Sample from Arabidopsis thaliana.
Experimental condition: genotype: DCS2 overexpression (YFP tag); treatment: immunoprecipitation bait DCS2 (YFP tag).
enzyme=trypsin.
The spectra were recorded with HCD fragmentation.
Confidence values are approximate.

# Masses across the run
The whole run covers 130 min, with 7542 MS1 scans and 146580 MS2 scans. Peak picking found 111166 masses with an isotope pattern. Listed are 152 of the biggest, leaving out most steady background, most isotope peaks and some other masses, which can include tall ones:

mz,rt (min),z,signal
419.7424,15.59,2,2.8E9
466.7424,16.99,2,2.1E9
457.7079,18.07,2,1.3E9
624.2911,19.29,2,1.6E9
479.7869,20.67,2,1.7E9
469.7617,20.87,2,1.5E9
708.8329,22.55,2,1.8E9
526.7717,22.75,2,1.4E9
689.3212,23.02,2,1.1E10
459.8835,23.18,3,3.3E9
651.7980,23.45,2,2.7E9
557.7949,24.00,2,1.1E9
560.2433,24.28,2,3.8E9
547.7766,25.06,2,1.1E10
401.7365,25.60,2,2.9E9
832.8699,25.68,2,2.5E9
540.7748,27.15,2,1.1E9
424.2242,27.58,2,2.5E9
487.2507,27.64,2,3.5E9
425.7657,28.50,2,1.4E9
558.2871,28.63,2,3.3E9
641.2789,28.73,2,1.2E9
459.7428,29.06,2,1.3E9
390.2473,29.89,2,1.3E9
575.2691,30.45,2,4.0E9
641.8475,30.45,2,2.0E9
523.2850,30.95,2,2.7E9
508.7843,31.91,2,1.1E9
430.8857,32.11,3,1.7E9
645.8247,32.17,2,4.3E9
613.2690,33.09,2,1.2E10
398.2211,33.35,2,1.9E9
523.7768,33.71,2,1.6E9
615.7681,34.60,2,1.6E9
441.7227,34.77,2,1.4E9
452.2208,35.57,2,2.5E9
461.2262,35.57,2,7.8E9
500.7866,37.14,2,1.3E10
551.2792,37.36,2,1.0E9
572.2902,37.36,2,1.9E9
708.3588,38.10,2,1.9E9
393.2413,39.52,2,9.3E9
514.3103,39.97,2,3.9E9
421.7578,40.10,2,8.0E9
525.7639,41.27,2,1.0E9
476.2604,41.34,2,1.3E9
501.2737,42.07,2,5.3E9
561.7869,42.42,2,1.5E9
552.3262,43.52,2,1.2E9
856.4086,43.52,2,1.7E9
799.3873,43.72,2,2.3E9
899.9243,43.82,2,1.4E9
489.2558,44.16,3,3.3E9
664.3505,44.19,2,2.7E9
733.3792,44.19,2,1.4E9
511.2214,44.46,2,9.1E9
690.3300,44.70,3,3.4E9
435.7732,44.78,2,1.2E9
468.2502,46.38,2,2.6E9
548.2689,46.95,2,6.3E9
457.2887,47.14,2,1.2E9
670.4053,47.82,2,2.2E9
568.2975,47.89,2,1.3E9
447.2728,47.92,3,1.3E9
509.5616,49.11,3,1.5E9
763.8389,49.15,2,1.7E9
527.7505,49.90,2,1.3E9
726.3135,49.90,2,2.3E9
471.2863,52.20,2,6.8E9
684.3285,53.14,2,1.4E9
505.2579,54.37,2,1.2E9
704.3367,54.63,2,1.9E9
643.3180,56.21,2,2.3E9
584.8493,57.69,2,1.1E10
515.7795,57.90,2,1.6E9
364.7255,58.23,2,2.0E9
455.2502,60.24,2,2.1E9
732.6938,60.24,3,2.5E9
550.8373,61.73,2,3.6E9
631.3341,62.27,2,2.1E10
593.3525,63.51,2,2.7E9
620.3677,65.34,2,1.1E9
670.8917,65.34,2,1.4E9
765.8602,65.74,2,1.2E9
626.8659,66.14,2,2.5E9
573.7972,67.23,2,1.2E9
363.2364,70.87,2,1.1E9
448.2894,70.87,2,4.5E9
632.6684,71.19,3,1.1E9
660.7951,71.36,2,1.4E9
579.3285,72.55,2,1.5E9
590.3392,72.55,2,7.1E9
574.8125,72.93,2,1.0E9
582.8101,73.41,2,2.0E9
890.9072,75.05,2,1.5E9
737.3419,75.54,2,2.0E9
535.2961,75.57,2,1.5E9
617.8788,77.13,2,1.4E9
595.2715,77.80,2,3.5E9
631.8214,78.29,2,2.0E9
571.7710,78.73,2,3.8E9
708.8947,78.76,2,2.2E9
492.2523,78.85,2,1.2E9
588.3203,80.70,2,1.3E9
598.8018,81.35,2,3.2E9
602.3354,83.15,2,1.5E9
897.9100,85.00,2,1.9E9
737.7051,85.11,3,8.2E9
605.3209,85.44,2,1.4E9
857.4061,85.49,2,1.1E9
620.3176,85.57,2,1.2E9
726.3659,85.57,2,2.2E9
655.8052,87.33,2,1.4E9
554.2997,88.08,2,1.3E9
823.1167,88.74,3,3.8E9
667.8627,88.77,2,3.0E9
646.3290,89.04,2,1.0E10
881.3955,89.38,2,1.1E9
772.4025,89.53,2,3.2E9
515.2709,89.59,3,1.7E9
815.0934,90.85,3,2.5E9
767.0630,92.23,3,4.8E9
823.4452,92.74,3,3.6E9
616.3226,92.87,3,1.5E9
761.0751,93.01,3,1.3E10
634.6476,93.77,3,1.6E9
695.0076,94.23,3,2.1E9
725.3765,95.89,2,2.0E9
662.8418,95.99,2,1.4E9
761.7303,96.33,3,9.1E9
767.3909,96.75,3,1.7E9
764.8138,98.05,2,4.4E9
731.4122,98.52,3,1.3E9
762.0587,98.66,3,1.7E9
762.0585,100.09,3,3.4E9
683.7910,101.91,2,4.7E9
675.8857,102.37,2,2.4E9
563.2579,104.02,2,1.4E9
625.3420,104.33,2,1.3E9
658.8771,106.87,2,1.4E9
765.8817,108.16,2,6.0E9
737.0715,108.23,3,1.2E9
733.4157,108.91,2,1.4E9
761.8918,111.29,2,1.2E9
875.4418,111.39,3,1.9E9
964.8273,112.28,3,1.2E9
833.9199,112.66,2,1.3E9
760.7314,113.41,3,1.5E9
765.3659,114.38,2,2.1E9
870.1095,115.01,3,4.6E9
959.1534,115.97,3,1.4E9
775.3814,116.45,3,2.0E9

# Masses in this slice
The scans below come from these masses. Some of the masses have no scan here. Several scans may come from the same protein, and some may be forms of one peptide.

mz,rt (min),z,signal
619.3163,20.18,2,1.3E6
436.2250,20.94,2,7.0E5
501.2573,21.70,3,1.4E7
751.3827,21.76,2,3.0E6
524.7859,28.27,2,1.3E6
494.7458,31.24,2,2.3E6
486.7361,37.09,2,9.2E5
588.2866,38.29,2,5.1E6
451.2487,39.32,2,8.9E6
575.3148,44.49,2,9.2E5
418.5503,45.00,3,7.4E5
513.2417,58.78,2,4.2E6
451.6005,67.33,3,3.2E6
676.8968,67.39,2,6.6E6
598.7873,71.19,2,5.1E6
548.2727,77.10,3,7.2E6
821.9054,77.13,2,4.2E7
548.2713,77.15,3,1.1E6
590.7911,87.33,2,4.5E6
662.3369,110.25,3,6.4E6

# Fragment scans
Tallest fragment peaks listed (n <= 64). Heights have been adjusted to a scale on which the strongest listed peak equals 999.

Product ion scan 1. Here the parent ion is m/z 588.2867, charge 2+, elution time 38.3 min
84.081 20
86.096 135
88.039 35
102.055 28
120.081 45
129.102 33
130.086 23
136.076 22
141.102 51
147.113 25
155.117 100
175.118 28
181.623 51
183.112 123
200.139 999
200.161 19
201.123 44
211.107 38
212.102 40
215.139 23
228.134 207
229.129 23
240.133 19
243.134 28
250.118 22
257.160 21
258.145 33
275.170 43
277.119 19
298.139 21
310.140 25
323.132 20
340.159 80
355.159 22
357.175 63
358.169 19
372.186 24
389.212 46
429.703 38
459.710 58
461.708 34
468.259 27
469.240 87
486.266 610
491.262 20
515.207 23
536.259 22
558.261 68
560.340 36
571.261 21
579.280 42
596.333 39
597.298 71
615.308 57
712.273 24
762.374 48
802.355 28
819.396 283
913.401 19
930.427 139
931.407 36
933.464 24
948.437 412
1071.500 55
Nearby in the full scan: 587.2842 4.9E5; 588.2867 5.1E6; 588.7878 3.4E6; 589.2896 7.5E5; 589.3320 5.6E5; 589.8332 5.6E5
Interpreted peaks: y1+ = 147.113; y2+ = 275.170; y3+ = 389.212; y4+ = 486.266; y5+ = 615.308; y6+ = 762.374; y7+ = 819.396; y8+ = 948.437; b2+ = 228.134; b3+ = 357.175; y1-H2O+ = 129.102; y1-NH3+ = 130.086; y2-H2O+ = 257.160; y2-NH3+ = 258.145; y3-NH3+ = 372.186; y4-NH3+ = 469.240; y5-H2O+ = 597.298; y8-H2O+ = 930.427; y8-NH3+ = 931.407; b2-NH3+ = 211.107; a2+ = 200.139; precursor-H2O++ = 579.280; int PN = 212.102; int IE-CO = 215.139; int IE = 243.134; int FE = 277.119; int PNQ = 340.159; imm(K-NH3) = 84.081; imm(L/I) = 86.096; imm(E) = 102.055; imm(F) = 120.081
Call: NIEGFEPNQK [very strong]
From: Large ribosomal subunit protein uL3c (RPL3A, Q9SKX4)

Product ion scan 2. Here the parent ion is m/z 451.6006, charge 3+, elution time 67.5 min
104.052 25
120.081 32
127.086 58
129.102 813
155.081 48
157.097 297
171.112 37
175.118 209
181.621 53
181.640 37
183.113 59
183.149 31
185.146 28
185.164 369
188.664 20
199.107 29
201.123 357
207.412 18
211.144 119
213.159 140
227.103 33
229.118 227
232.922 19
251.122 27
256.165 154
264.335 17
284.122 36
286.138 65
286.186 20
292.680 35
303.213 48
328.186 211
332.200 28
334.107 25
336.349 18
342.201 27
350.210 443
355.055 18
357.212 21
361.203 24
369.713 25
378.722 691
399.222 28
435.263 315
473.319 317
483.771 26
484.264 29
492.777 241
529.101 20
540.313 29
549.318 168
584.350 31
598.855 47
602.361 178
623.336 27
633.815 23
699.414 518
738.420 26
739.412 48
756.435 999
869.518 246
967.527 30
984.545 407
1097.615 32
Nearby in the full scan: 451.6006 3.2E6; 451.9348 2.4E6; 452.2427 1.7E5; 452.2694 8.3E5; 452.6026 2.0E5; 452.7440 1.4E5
Interpreted peaks: y1+ = 175.118; y2+ = 303.213; y4+ = 473.319; y5+ = 602.361; y6+ = 699.414; y6++ = 350.210; y7+ = 756.435; y7++ = 378.722; y8+ = 869.518; y8++ = 435.263; y9+ = 984.545; y9++ = 492.777; y10++ = 549.318; y11++ = 598.855; b2+ = 157.097; b3+ = 256.165; y2-NH3+ = 286.186; y5-H2O+ = 584.350; y5-H2O++ = 292.680; y7-H2O+ = 738.420; y7-NH3+ = 739.412; y7-H2O++ = 369.713; y9-NH3+ = 967.527; y9-H2O++ = 483.771; y9-NH3++ = 484.264; y10-H2O++ = 540.313; a2+ = 129.102; int GP-CO = 127.086; int GP = 155.081; int LG = 171.112; int VL-CO = 185.164; int PE-CO = 199.107; int LD-CO = 201.123; int VL = 213.159; int PE = 227.103; int LD = 229.118; int GPE = 284.122; int DLG = 286.138; int VLD = 328.186; int LDL = 342.201; int LDLG = 399.222
Call: GVVLDLGPEGIKR [very strong]
From: Anthranilate phosphoribosyltransferase, chloroplastic (PAT1, Q02166)

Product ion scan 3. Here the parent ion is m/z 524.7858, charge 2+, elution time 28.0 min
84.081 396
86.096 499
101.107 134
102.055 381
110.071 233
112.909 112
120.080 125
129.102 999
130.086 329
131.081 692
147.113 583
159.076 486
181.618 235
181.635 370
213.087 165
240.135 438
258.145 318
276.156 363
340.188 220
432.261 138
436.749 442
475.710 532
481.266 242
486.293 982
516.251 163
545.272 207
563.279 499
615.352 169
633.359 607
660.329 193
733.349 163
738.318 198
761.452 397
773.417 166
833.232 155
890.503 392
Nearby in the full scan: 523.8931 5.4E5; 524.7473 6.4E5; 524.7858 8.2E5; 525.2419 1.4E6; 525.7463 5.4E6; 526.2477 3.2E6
Interpreted peaks: y1+ = 147.113; y2+ = 276.156; y4+ = 486.293; y5+ = 633.359; y6+ = 761.452; y7+ = 890.503; y8++ = 481.266; b2+ = 159.076; b5+ = 563.279; b6+ = 660.329; b7+ = 773.417; y1-H2O+ = 129.102; y1-NH3+ = 130.086; y2-H2O+ = 258.145; y5-H2O+ = 615.352; y7-H2O++ = 436.749; b5-H2O+ = 545.272; a2+ = 131.081; int PIE = 340.188; imm(K-NH3) = 84.081; imm(L/I) = 86.096; imm(K) = 101.107; imm(E) = 102.055; imm(F) = 120.080
Call: SAEKFPIEK [very strong]
From: Protein CHLORORESPIRATORY REDUCTION 41, chloroplastic (CRR41, Q9C685)

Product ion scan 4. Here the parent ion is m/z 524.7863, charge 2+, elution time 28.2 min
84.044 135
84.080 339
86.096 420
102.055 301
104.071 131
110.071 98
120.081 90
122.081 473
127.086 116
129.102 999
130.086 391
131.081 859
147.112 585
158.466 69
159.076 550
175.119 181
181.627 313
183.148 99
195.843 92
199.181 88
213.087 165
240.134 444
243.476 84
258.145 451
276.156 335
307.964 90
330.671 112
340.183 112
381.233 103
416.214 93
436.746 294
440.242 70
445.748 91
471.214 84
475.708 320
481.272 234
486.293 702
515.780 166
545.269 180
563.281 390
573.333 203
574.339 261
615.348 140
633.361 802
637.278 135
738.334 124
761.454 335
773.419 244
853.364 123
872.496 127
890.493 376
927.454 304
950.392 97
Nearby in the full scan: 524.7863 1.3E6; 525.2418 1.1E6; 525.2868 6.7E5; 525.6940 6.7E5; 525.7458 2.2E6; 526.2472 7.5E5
Same precursor as scan 3 and at about the same time. Recurring here: scan 3's b7+, y1+, y2+, y4+, y5+, y6+, y7+ and y8++.
Interpreted peaks: y1+ = 147.112; y2+ = 276.156; y4+ = 486.293; y5+ = 633.361; y6+ = 761.454; y6++ = 381.233; y7+ = 890.493; y7++ = 445.748; y8++ = 481.272; b2+ = 159.076; b4+ = 416.214; b5+ = 563.281; b6++ = 330.671; b7+ = 773.419; y1-H2O+ = 129.102; y1-NH3+ = 130.086; y2-H2O+ = 258.145; y5-H2O+ = 615.348; y7-H2O+ = 872.496; y7-H2O++ = 436.746; b5-H2O+ = 545.269; a2+ = 131.081; precursor-H2O++ = 515.780; imm(E-H2O) = 84.044; imm(K-NH3) = 84.080; imm(L/I) = 86.096; imm(E) = 102.055; imm(F) = 120.081
Call: SAEKFPIEK [very strong]
From: Protein CHLORORESPIRATORY REDUCTION 41, chloroplastic (CRR41, Q9C685)

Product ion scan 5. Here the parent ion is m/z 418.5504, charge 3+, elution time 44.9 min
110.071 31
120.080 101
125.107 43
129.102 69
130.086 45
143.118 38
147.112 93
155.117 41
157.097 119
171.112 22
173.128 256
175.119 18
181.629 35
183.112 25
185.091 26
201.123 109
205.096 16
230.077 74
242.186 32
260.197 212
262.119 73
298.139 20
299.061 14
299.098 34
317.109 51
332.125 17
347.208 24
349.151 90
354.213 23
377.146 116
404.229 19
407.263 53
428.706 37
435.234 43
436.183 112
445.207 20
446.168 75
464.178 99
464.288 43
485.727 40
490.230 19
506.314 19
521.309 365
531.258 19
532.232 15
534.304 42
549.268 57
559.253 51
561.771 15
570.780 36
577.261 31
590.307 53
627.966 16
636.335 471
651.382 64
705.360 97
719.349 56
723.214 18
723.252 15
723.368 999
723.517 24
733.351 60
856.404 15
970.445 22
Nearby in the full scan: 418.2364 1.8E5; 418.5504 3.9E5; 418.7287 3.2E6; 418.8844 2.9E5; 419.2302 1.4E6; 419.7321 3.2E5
Interpreted peaks: y1+ = 175.119; y3+ = 404.229; y4+ = 590.307; y5+ = 719.349; y6+ = 856.404; y6++ = 428.706; y8+ = 970.445; y8++ = 485.727; y10++ = 570.780; b2+ = 171.112; y10-H2O++ = 561.771; b10-H2O++ = 531.258; a2+ = 143.118; imm(H) = 110.071
Call: LGLGGHEWTQR [strong]
From: Probable disease resistance protein At1g62630 (At1g62630, Q9SI85)

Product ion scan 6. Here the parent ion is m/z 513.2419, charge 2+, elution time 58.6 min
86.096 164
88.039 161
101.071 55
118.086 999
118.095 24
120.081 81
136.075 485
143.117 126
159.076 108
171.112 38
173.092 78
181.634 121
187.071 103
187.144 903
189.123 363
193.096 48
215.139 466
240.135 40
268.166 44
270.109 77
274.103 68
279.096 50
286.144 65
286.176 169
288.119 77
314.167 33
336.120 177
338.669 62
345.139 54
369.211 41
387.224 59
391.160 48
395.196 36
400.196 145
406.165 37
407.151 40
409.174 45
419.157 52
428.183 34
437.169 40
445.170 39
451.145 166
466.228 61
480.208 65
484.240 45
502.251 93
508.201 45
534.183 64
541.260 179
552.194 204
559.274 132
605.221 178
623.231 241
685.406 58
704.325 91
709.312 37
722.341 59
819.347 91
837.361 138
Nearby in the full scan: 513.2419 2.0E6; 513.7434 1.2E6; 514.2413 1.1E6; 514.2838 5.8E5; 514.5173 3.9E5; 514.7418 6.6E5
Interpreted peaks: y1+ = 118.086; y2+ = 189.123; b2+ = 215.139; b3+ = 286.176; b4+ = 387.224; b5+ = 502.251; b6+ = 559.274; b7+ = 722.341; b8+ = 837.361; y2-H2O+ = 171.112; b3-H2O+ = 268.166; b4-H2O+ = 369.211; b5-H2O+ = 484.240; b6-H2O+ = 541.260; b7-H2O+ = 704.325; b8-H2O+ = 819.347; a2+ = 187.144; int DA-CO = 159.076; int AT = 173.092; int DA = 187.071; int ATD-H2O = 270.109; int TDG = 274.103; int YD = 279.096; int ATD = 288.119; int DGY = 336.120; int ATDG = 345.139; int TDGY = 437.169; int DGYD = 451.145; imm(L/I) = 86.096; imm(D) = 88.039; imm(Y) = 136.075
Call: TLATDGYDAV [very strong]
From: Large ribosomal subunit protein uL3c (RPL3A, Q9SKX4)

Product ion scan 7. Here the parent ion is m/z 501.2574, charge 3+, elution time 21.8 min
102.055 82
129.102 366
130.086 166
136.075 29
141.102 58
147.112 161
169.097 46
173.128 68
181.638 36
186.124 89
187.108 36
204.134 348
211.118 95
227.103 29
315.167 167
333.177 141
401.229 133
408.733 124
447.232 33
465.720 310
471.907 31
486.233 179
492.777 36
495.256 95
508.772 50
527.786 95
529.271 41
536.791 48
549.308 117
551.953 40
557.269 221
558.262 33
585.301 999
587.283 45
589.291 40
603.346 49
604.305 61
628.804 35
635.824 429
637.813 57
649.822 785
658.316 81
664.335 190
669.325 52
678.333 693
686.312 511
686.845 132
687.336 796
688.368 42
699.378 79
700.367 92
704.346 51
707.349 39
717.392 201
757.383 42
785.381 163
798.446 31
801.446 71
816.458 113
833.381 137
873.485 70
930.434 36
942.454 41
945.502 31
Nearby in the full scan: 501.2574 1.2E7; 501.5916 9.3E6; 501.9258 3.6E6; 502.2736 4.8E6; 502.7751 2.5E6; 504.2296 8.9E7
Interpreted peaks: y1+ = 147.112; y2+ = 204.134; y3+ = 333.177; y5+ = 604.305; y6+ = 717.392; y7+ = 816.458; y7++ = 408.733; y8+ = 945.502; y9++ = 508.772; y11++ = 637.813; b4+ = 486.233; b5+ = 557.269; b6+ = 686.312; b7+ = 785.381; b9++ = 527.786; b10++ = 585.301; b11++ = 649.822; b12++ = 678.333; y1-H2O+ = 129.102; y1-NH3+ = 130.086; y2-H2O+ = 186.124; y2-NH3+ = 187.108; y3-H2O+ = 315.167; y5-NH3+ = 587.283; y6-H2O+ = 699.378; y6-NH3+ = 700.367; y7-H2O+ = 798.446; y11-H2O++ = 628.804; y12-NH3++ = 707.349; b2-NH3+ = 211.118; b12-H2O++ = 669.325; a5+ = 529.271; a6+ = 658.316; a7+ = 757.383; precursor-H2O+++ = 495.256; imm(E) = 102.055
Call: AREEAEVLRDEGK [very strong]
From: Protein CHLORORESPIRATORY REDUCTION 41, chloroplastic (CRR41, Q9C685)

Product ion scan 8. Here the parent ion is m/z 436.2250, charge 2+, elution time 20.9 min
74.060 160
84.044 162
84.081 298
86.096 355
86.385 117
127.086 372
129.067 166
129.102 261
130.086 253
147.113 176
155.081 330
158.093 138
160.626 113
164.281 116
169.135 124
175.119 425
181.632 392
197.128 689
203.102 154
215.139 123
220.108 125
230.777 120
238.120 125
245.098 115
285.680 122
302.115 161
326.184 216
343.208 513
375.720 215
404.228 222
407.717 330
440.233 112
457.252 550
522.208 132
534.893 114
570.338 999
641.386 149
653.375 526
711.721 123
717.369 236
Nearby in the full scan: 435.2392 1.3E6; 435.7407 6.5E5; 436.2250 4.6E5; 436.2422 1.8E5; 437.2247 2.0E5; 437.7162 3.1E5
Interpreted peaks: y1+ = 175.119; y3+ = 343.208; y4+ = 457.252; y5+ = 570.338; y6+ = 717.369; y7++ = 407.717; b2+ = 155.081; b3+ = 302.115; y1-NH3+ = 158.093; y3-NH3+ = 326.184; y6-CH4SO+ = 653.375; b3-CH4SO+ = 238.120; a2+ = 127.086; precursor-CH4SO++ = 404.228; int PM[Oxidation] = 245.098; imm(L/I) = 86.096
Call: GPM[Oxidation]LNPAR [very strong]
From: Anthranilate phosphoribosyltransferase, chloroplastic (PAT1, Q02166)

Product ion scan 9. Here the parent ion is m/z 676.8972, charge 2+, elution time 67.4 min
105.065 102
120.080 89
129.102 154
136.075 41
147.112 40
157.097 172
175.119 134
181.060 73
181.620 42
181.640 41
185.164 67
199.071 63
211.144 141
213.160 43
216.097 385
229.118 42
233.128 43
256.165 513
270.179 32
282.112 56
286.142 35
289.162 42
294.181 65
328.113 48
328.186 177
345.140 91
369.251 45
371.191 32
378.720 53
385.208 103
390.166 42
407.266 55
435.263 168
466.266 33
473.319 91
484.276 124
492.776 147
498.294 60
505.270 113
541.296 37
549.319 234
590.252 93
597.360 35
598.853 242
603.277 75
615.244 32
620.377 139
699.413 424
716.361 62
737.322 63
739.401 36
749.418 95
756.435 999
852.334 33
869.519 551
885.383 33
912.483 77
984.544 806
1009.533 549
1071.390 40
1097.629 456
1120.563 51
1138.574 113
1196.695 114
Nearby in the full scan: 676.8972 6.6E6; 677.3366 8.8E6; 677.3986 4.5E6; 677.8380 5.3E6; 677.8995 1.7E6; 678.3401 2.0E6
The same neutral mass as scan 2, at another charge and at about the same time. The peaks in common include scan 2's y7+, y7++, y8+, y8++, y9+, y9++, y10++ and y11++.
Interpreted peaks: y1+ = 175.119; y4+ = 473.319; y6+ = 699.413; y7+ = 756.435; y7++ = 378.720; y8+ = 869.519; y8++ = 435.263; y9+ = 984.544; y9++ = 492.776; y10+ = 1097.629; y10++ = 549.319; y11+ = 1196.695; y11++ = 598.853; b2+ = 157.097; b3+ = 256.165; b4+ = 369.251; b5+ = 484.276; b6+ = 597.360; b5-H2O+ = 466.266; a2+ = 129.102; int VL-CO = 185.164; int VL = 213.160; int LD = 229.118; int VLD = 328.186
Call: GVVLDLGPEGIKR [very strong]
From: Anthranilate phosphoribosyltransferase, chloroplastic (PAT1, Q02166)

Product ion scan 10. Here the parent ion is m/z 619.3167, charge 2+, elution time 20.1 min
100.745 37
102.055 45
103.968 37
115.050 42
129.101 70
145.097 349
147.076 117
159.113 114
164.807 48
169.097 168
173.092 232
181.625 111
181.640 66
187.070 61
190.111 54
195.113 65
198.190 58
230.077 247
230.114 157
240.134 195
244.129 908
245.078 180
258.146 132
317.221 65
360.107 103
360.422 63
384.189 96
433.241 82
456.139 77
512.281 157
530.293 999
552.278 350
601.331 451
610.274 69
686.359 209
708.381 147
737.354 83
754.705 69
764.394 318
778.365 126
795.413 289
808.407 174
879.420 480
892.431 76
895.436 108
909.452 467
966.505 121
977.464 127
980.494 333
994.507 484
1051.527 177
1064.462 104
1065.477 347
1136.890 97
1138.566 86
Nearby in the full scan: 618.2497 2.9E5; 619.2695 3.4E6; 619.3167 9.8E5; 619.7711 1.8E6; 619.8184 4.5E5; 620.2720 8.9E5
Interpreted peaks: y1+ = 147.076; y2+ = 244.129; y5+ = 552.278; y6+ = 708.381; y7+ = 795.413; y8+ = 909.452; y9+ = 980.494; y10+ = 1051.527; y11+ = 1138.566; b3+ = 258.146; b7+ = 686.359; b10+ = 994.507; y8-NH3+ = 892.431; b2-H2O+ = 169.097; b3-H2O+ = 240.134; a2+ = 159.113; int PP = 195.113; int SAA = 230.114
Call: VSAANSRPPNPQ [very strong]
From: Pyruvate decarboxylase 2 (PDC2, Q9FFT4) (or a close relative)
Probable co-eluting peptide: GGDEDYAPGTQK [z=2] - b2+ = 115.050; b3+ = 230.077; y4+ = 433.241; y5+ = 530.293; y6+ = 601.331; y7+ = 764.394; y8+ = 879.420

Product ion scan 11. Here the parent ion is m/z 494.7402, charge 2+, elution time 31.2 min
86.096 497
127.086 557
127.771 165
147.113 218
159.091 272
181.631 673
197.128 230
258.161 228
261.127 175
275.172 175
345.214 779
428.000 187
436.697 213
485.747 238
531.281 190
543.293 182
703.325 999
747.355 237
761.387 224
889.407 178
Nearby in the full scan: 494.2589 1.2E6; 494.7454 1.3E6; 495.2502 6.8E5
Interpreted peaks: y1+ = 147.113; y3+ = 345.214; y5+ = 531.281; y7+ = 703.325; y8+ = 889.407; y8-NH3++ = 436.697; a2+ = 258.161; imm(W) = 159.091
Call: VWGDADPTK [strong]
From: Sialyltransferase-like protein 1 (SIA1, Q8VZJ0)

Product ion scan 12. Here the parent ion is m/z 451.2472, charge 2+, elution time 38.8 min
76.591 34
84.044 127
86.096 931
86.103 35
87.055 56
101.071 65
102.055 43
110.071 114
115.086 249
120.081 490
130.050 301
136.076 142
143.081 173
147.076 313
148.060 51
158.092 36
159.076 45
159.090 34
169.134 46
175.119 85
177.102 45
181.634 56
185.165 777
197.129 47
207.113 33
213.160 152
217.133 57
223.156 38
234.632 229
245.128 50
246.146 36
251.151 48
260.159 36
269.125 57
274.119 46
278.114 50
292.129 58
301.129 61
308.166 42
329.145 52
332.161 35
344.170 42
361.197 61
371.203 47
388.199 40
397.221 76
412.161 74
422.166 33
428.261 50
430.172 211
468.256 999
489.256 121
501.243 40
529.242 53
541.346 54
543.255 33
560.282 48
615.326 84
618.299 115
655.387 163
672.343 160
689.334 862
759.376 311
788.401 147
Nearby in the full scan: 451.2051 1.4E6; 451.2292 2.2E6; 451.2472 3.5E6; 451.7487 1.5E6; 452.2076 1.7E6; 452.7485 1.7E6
Interpreted peaks: y1+ = 175.119; y2+ = 361.197; y3+ = 489.256; y4+ = 618.299; y5+ = 689.334; y6+ = 788.401; b2+ = 213.160; y1-NH3+ = 158.092; y2-NH3+ = 344.170; a2+ = 185.165; int AEQ = 329.145; imm(E-H2O) = 84.044; imm(L/I) = 86.096; imm(Q) = 101.071; imm(E) = 102.055; imm(W) = 159.090
Call: LVAEQWR [very strong]
From: hypothetical protein (AT9943_LOCUS8909, A0A7G2EFF7)

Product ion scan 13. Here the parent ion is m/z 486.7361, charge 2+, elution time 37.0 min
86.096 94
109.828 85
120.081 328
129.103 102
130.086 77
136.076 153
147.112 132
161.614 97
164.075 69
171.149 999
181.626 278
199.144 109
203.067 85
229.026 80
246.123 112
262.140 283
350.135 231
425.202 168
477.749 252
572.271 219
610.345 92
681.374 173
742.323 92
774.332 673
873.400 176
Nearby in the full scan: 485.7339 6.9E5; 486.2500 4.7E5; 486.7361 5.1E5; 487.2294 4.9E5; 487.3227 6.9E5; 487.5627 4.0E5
Interpreted peaks: y1+ = 147.112; y2+ = 262.140; y3+ = 425.202; y4+ = 572.271; y6+ = 774.332; y7+ = 873.400; b2+ = 199.144; y1-H2O+ = 129.103; y1-NH3+ = 130.086; a2+ = 171.149; int SD = 203.067; int SDF = 350.135; imm(F) = 120.081; imm(Y) = 136.076
Call: VVSDFYDK [very strong]
From: NADPH-dependent oxidoreductase 2-alkenal reductase (AER, Q39172)

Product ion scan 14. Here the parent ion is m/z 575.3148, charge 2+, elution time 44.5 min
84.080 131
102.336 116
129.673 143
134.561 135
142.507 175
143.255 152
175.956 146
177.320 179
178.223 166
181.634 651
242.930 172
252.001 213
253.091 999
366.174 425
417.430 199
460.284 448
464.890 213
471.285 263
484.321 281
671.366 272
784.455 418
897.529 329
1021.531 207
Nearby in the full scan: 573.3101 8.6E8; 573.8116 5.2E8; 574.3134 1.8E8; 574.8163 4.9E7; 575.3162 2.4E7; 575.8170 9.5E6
Interpreted peaks: y4+ = 471.285; y6+ = 671.366; y7+ = 784.455; y8+ = 897.529; b2+ = 253.091; b3+ = 366.174; imm(K-NH3) = 84.080
Call: DHLIAEPNLK [moderate]
From: Pyruvate decarboxylase 2 (PDC2, Q9FFT4), if the peptide is right

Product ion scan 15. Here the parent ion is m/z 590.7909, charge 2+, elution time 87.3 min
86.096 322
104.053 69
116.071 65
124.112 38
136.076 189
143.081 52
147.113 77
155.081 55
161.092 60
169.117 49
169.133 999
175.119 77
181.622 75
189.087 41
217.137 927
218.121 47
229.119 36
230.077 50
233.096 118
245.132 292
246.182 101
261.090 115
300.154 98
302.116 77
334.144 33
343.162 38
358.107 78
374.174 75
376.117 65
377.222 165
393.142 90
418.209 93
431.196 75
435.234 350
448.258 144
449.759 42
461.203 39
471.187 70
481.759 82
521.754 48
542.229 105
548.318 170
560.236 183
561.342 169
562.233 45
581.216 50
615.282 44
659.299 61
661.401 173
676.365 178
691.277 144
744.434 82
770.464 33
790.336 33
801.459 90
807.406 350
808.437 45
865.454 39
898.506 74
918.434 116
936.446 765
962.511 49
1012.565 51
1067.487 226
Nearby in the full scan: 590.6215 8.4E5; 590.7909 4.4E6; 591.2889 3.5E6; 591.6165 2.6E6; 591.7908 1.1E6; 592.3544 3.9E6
Interpreted peaks: y1+ = 147.113; y2+ = 246.182; y3+ = 377.222; y4+ = 448.258; y5+ = 561.342; y6+ = 676.365; y7+ = 807.406; y8+ = 936.446; y9+ = 1067.487; b2+ = 245.132; b3+ = 374.174; y8-H2O+ = 918.434; a2+ = 217.137; int DL = 229.119; int ME-CO = 233.096; int ME = 261.090; int DLA = 300.154; int EMD-H2O = 358.107; int EMD = 376.117; int MDLA = 431.196; imm(L/I) = 86.096; imm(M) = 104.053
Call: LMEMDLAMVK [very strong]
From: Protein CHLORORESPIRATORY REDUCTION 41, chloroplastic (CRR41, Q9C685)

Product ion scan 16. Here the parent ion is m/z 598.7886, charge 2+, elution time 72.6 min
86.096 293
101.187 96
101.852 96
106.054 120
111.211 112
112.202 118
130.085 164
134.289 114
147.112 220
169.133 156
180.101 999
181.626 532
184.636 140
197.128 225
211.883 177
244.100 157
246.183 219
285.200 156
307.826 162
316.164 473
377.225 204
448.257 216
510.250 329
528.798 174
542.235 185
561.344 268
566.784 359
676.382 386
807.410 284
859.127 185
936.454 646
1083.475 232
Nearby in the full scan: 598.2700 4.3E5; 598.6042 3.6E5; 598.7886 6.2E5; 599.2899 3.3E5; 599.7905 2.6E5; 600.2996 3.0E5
Against scan 15, this peptide measures about 16.00 Da heavier. Shared peaks include scan 15's y1+, y2+, y3+, y4+, y5+, y6+, y7+ and y8+. Moved by the same mass: that scan's y9+ to 1083.475.
Interpreted peaks: y1+ = 147.112; y2+ = 246.183; y3+ = 377.225; y4+ = 448.257; y5+ = 561.344; y6+ = 676.382; y7+ = 807.410; y8+ = 936.454; y9+ = 1083.475; y1-NH3+ = 130.085; b2-CH4SO+ = 197.128; imm(L/I) = 86.096
Call: LM[Oxidation]EMDLAMVK [very strong]
From: Protein CHLORORESPIRATORY REDUCTION 41, chloroplastic (CRR41, Q9C685)

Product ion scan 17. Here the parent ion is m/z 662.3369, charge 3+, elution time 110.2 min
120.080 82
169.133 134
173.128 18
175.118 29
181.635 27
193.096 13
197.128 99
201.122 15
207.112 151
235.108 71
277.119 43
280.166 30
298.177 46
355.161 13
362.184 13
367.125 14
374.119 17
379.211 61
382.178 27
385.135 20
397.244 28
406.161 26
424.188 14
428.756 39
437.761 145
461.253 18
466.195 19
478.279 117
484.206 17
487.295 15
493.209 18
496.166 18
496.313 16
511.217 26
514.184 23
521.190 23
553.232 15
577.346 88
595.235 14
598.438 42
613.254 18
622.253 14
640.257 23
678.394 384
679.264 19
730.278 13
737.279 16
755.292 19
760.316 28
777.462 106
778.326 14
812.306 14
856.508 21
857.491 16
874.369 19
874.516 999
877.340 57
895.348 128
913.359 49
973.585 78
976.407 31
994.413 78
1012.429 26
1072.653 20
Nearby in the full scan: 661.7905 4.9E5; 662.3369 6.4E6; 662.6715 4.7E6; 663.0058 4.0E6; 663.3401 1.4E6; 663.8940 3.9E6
Interpreted peaks: y1+ = 175.118; y3+ = 379.211; y4+ = 478.279; y5+ = 577.346; y6+ = 678.394; y7+ = 777.462; y8+ = 874.516; y8++ = 437.761; y9+ = 973.585; y9++ = 487.295; y10+ = 1072.653; b2+ = 235.108; b3+ = 382.178; b4+ = 511.217; b5+ = 640.257; b6+ = 755.292; b7+ = 812.306; b8+ = 913.359; b9+ = 1012.429; y3-NH3+ = 362.184; y4-NH3+ = 461.253; y8-H2O+ = 856.508; y8-NH3+ = 857.491; y8-H2O++ = 428.756; b4-H2O+ = 493.209; b5-H2O+ = 622.253; b6-H2O+ = 737.279; b8-H2O+ = 895.348; b9-H2O+ = 994.413; a2+ = 207.112; int VP-CO = 169.133; int TV-CO = 173.128; int VP = 197.128; int TV = 201.122; int FE = 277.119; int PVT-H2O = 280.166; int PVT = 298.177; int EED = 374.119; int TVVP = 397.244; int FEE = 406.161; int FFE = 424.188; int PVTVV = 496.313; int FEED = 521.190; int FFEE = 553.232; imm(F) = 120.080
Call: SFFEEDGTVVPVTVVGFR [very strong]
From: Large ribosomal subunit protein uL3c (RPL3A, Q9SKX4)

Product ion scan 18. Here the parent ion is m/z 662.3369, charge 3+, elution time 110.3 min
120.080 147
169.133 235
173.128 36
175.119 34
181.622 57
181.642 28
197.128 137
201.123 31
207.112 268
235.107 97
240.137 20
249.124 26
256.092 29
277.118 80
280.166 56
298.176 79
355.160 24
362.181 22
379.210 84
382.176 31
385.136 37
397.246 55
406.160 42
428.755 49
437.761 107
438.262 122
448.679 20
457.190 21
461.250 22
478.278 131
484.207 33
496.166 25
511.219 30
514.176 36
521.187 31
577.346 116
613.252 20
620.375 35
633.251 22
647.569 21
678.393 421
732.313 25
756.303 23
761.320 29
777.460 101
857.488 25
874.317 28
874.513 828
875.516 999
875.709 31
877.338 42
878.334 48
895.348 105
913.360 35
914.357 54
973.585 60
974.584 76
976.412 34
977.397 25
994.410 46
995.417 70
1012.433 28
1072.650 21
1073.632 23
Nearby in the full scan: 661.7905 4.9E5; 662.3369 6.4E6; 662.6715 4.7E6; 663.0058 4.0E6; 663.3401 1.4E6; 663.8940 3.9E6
The same precursor as scan 17 and at about the same time. The peaks in common include that scan's y4+, y5+, y6+, y7+, y8+, y8++, y9+ and y10+.
Interpreted peaks: y1+ = 175.119; y3+ = 379.210; y4+ = 478.278; y5+ = 577.346; y6+ = 678.393; y7+ = 777.460; y8+ = 874.513; y8++ = 437.761; y9+ = 973.585; y10+ = 1072.650; b2+ = 235.107; b3+ = 382.176; b4+ = 511.219; b8+ = 913.360; b9+ = 1012.433; y3-NH3+ = 362.181; y4-NH3+ = 461.250; y8-NH3+ = 857.488; y8-H2O++ = 428.755; b8-H2O+ = 895.348; b9-H2O+ = 994.410; a2+ = 207.112; int VP-CO = 169.133; int TV-CO = 173.128; int VP = 197.128; int TV = 201.123; int FE-CO = 249.124; int FE = 277.118; int PVT-H2O = 280.166; int PVT = 298.176; int TVVP = 397.246; int FEE = 406.160; int FEED = 521.187; imm(F) = 120.080
Call: SFFEEDGTVVPVTVVGFR [very strong]
From: Large ribosomal subunit protein uL3c (RPL3A, Q9SKX4)

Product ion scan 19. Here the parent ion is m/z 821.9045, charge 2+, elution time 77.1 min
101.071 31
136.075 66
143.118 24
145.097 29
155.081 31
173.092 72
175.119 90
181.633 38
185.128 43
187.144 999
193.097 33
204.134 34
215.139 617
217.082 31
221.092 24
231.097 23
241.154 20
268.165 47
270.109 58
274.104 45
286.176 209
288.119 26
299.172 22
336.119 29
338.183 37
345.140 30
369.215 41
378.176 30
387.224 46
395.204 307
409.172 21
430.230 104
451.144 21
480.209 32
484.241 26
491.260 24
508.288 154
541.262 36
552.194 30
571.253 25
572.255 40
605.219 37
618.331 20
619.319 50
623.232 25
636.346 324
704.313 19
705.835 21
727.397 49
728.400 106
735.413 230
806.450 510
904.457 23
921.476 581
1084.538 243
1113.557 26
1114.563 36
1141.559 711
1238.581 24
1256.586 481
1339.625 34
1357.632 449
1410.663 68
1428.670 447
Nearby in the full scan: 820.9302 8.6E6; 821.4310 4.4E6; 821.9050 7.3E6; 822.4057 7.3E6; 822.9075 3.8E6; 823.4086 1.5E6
Relative to scan 6, the neutral mass is about 617.33 Da heavier. Recurring here: scan 6's b2+, b3+ and b4+. Moved by the same mass: scan 6's y1+ to 735.413 (y6+ here), y2+ to 806.450 (y7+ here).
Interpreted peaks: y1+ = 175.119; y2+ = 338.183; y3+ = 395.204; y4+ = 508.288; y5+ = 636.346; y6+ = 735.413; y7+ = 806.450; y8+ = 921.476; y9+ = 1084.538; y10+ = 1141.559; y11+ = 1256.586; y12+ = 1357.632; y13+ = 1428.670; b2+ = 215.139; b3+ = 286.176; b4+ = 387.224; y3-NH3+ = 378.176; y4-NH3+ = 491.260; y5-NH3+ = 619.319; y8-NH3+ = 904.457; y11-H2O+ = 1238.581; y12-H2O+ = 1339.625; y13-H2O+ = 1410.663; y13-H2O++ = 705.835; b3-H2O+ = 268.165; b4-H2O+ = 369.215; b5-H2O+ = 484.241; b6-H2O+ = 541.262; a2+ = 187.144; int AT-CO = 145.097; int AT-H2O = 155.081; int AT = 173.092; int LA = 185.128; int GY-CO = 193.097; int TD = 217.082; int GY = 221.092; int ATD-H2O = 270.109; int TDG = 274.104; int ATD = 288.119; int AVQ = 299.172; int DGY = 336.119; int ATDG = 345.140; int DGYD = 451.144; imm(Q) = 101.071; imm(Y) = 136.075
Call: TLATDGYDAVQIGYR [very strong]
From: Large ribosomal subunit protein uL3c (RPL3A, Q9SKX4)

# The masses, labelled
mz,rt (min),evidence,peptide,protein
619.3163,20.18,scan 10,VSAANSRPPNPQ,PDC2 (or a close relative)
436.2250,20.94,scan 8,GPM[Oxidation]LNPAR,PAT1
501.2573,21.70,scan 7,AREEAEVLRDEGK,CRR41
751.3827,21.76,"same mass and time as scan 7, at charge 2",AREEAEVLRDEGK,CRR41
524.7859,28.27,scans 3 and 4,SAEKFPIEK,CRR41
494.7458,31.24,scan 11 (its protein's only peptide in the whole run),VWGDADPTK,SIA1 (rests on one peptide)
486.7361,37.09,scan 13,VVSDFYDK,AER
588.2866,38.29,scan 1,NIEGFEPNQK,RPL3A
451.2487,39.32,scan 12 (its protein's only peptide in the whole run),LVAEQWR,hypothetical protein (A0A7G2EFF7) (rests on one peptide)
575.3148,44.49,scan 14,DHLIAEPNLK (uncertain),"PDC2, if the peptide is right"
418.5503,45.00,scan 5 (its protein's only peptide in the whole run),LGLGGHEWTQR,At1g62630 (rests on one peptide)
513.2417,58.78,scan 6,TLATDGYDAV,RPL3A
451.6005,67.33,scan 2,GVVLDLGPEGIKR,PAT1
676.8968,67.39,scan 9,GVVLDLGPEGIKR,PAT1
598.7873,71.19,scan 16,LM[Oxidation]EMDLAMVK,CRR41
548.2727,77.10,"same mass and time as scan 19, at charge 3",TLATDGYDAVQIGYR,RPL3A
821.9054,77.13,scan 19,TLATDGYDAVQIGYR,RPL3A
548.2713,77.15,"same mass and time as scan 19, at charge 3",TLATDGYDAVQIGYR,RPL3A
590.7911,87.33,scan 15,LMEMDLAMVK,CRR41
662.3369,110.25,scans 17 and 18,SFFEEDGTVVPVTVVGFR,RPL3A

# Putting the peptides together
- Scans 1, 6, 17, 18 and 19: 4 peptides of Large ribosomal subunit protein uL3c (RPL3A, Q9SKX4). These scans cover residues 67-84, 94-108 and 141-150 of its 271 residues.
- Scans 2, 8 and 9: 2 peptides of Anthranilate phosphoribosyltransferase, chloroplastic (PAT1, Q02166). These scans cover residues 232-244 and 283-290 of its 444 residues.
- Scans 3, 4, 7, 15 and 16: 3 peptides of Protein CHLORORESPIRATORY REDUCTION 41, chloroplastic (CRR41, Q9C685). These scans cover residues 63-71, 146-158 and 173-182 of its 211 residues.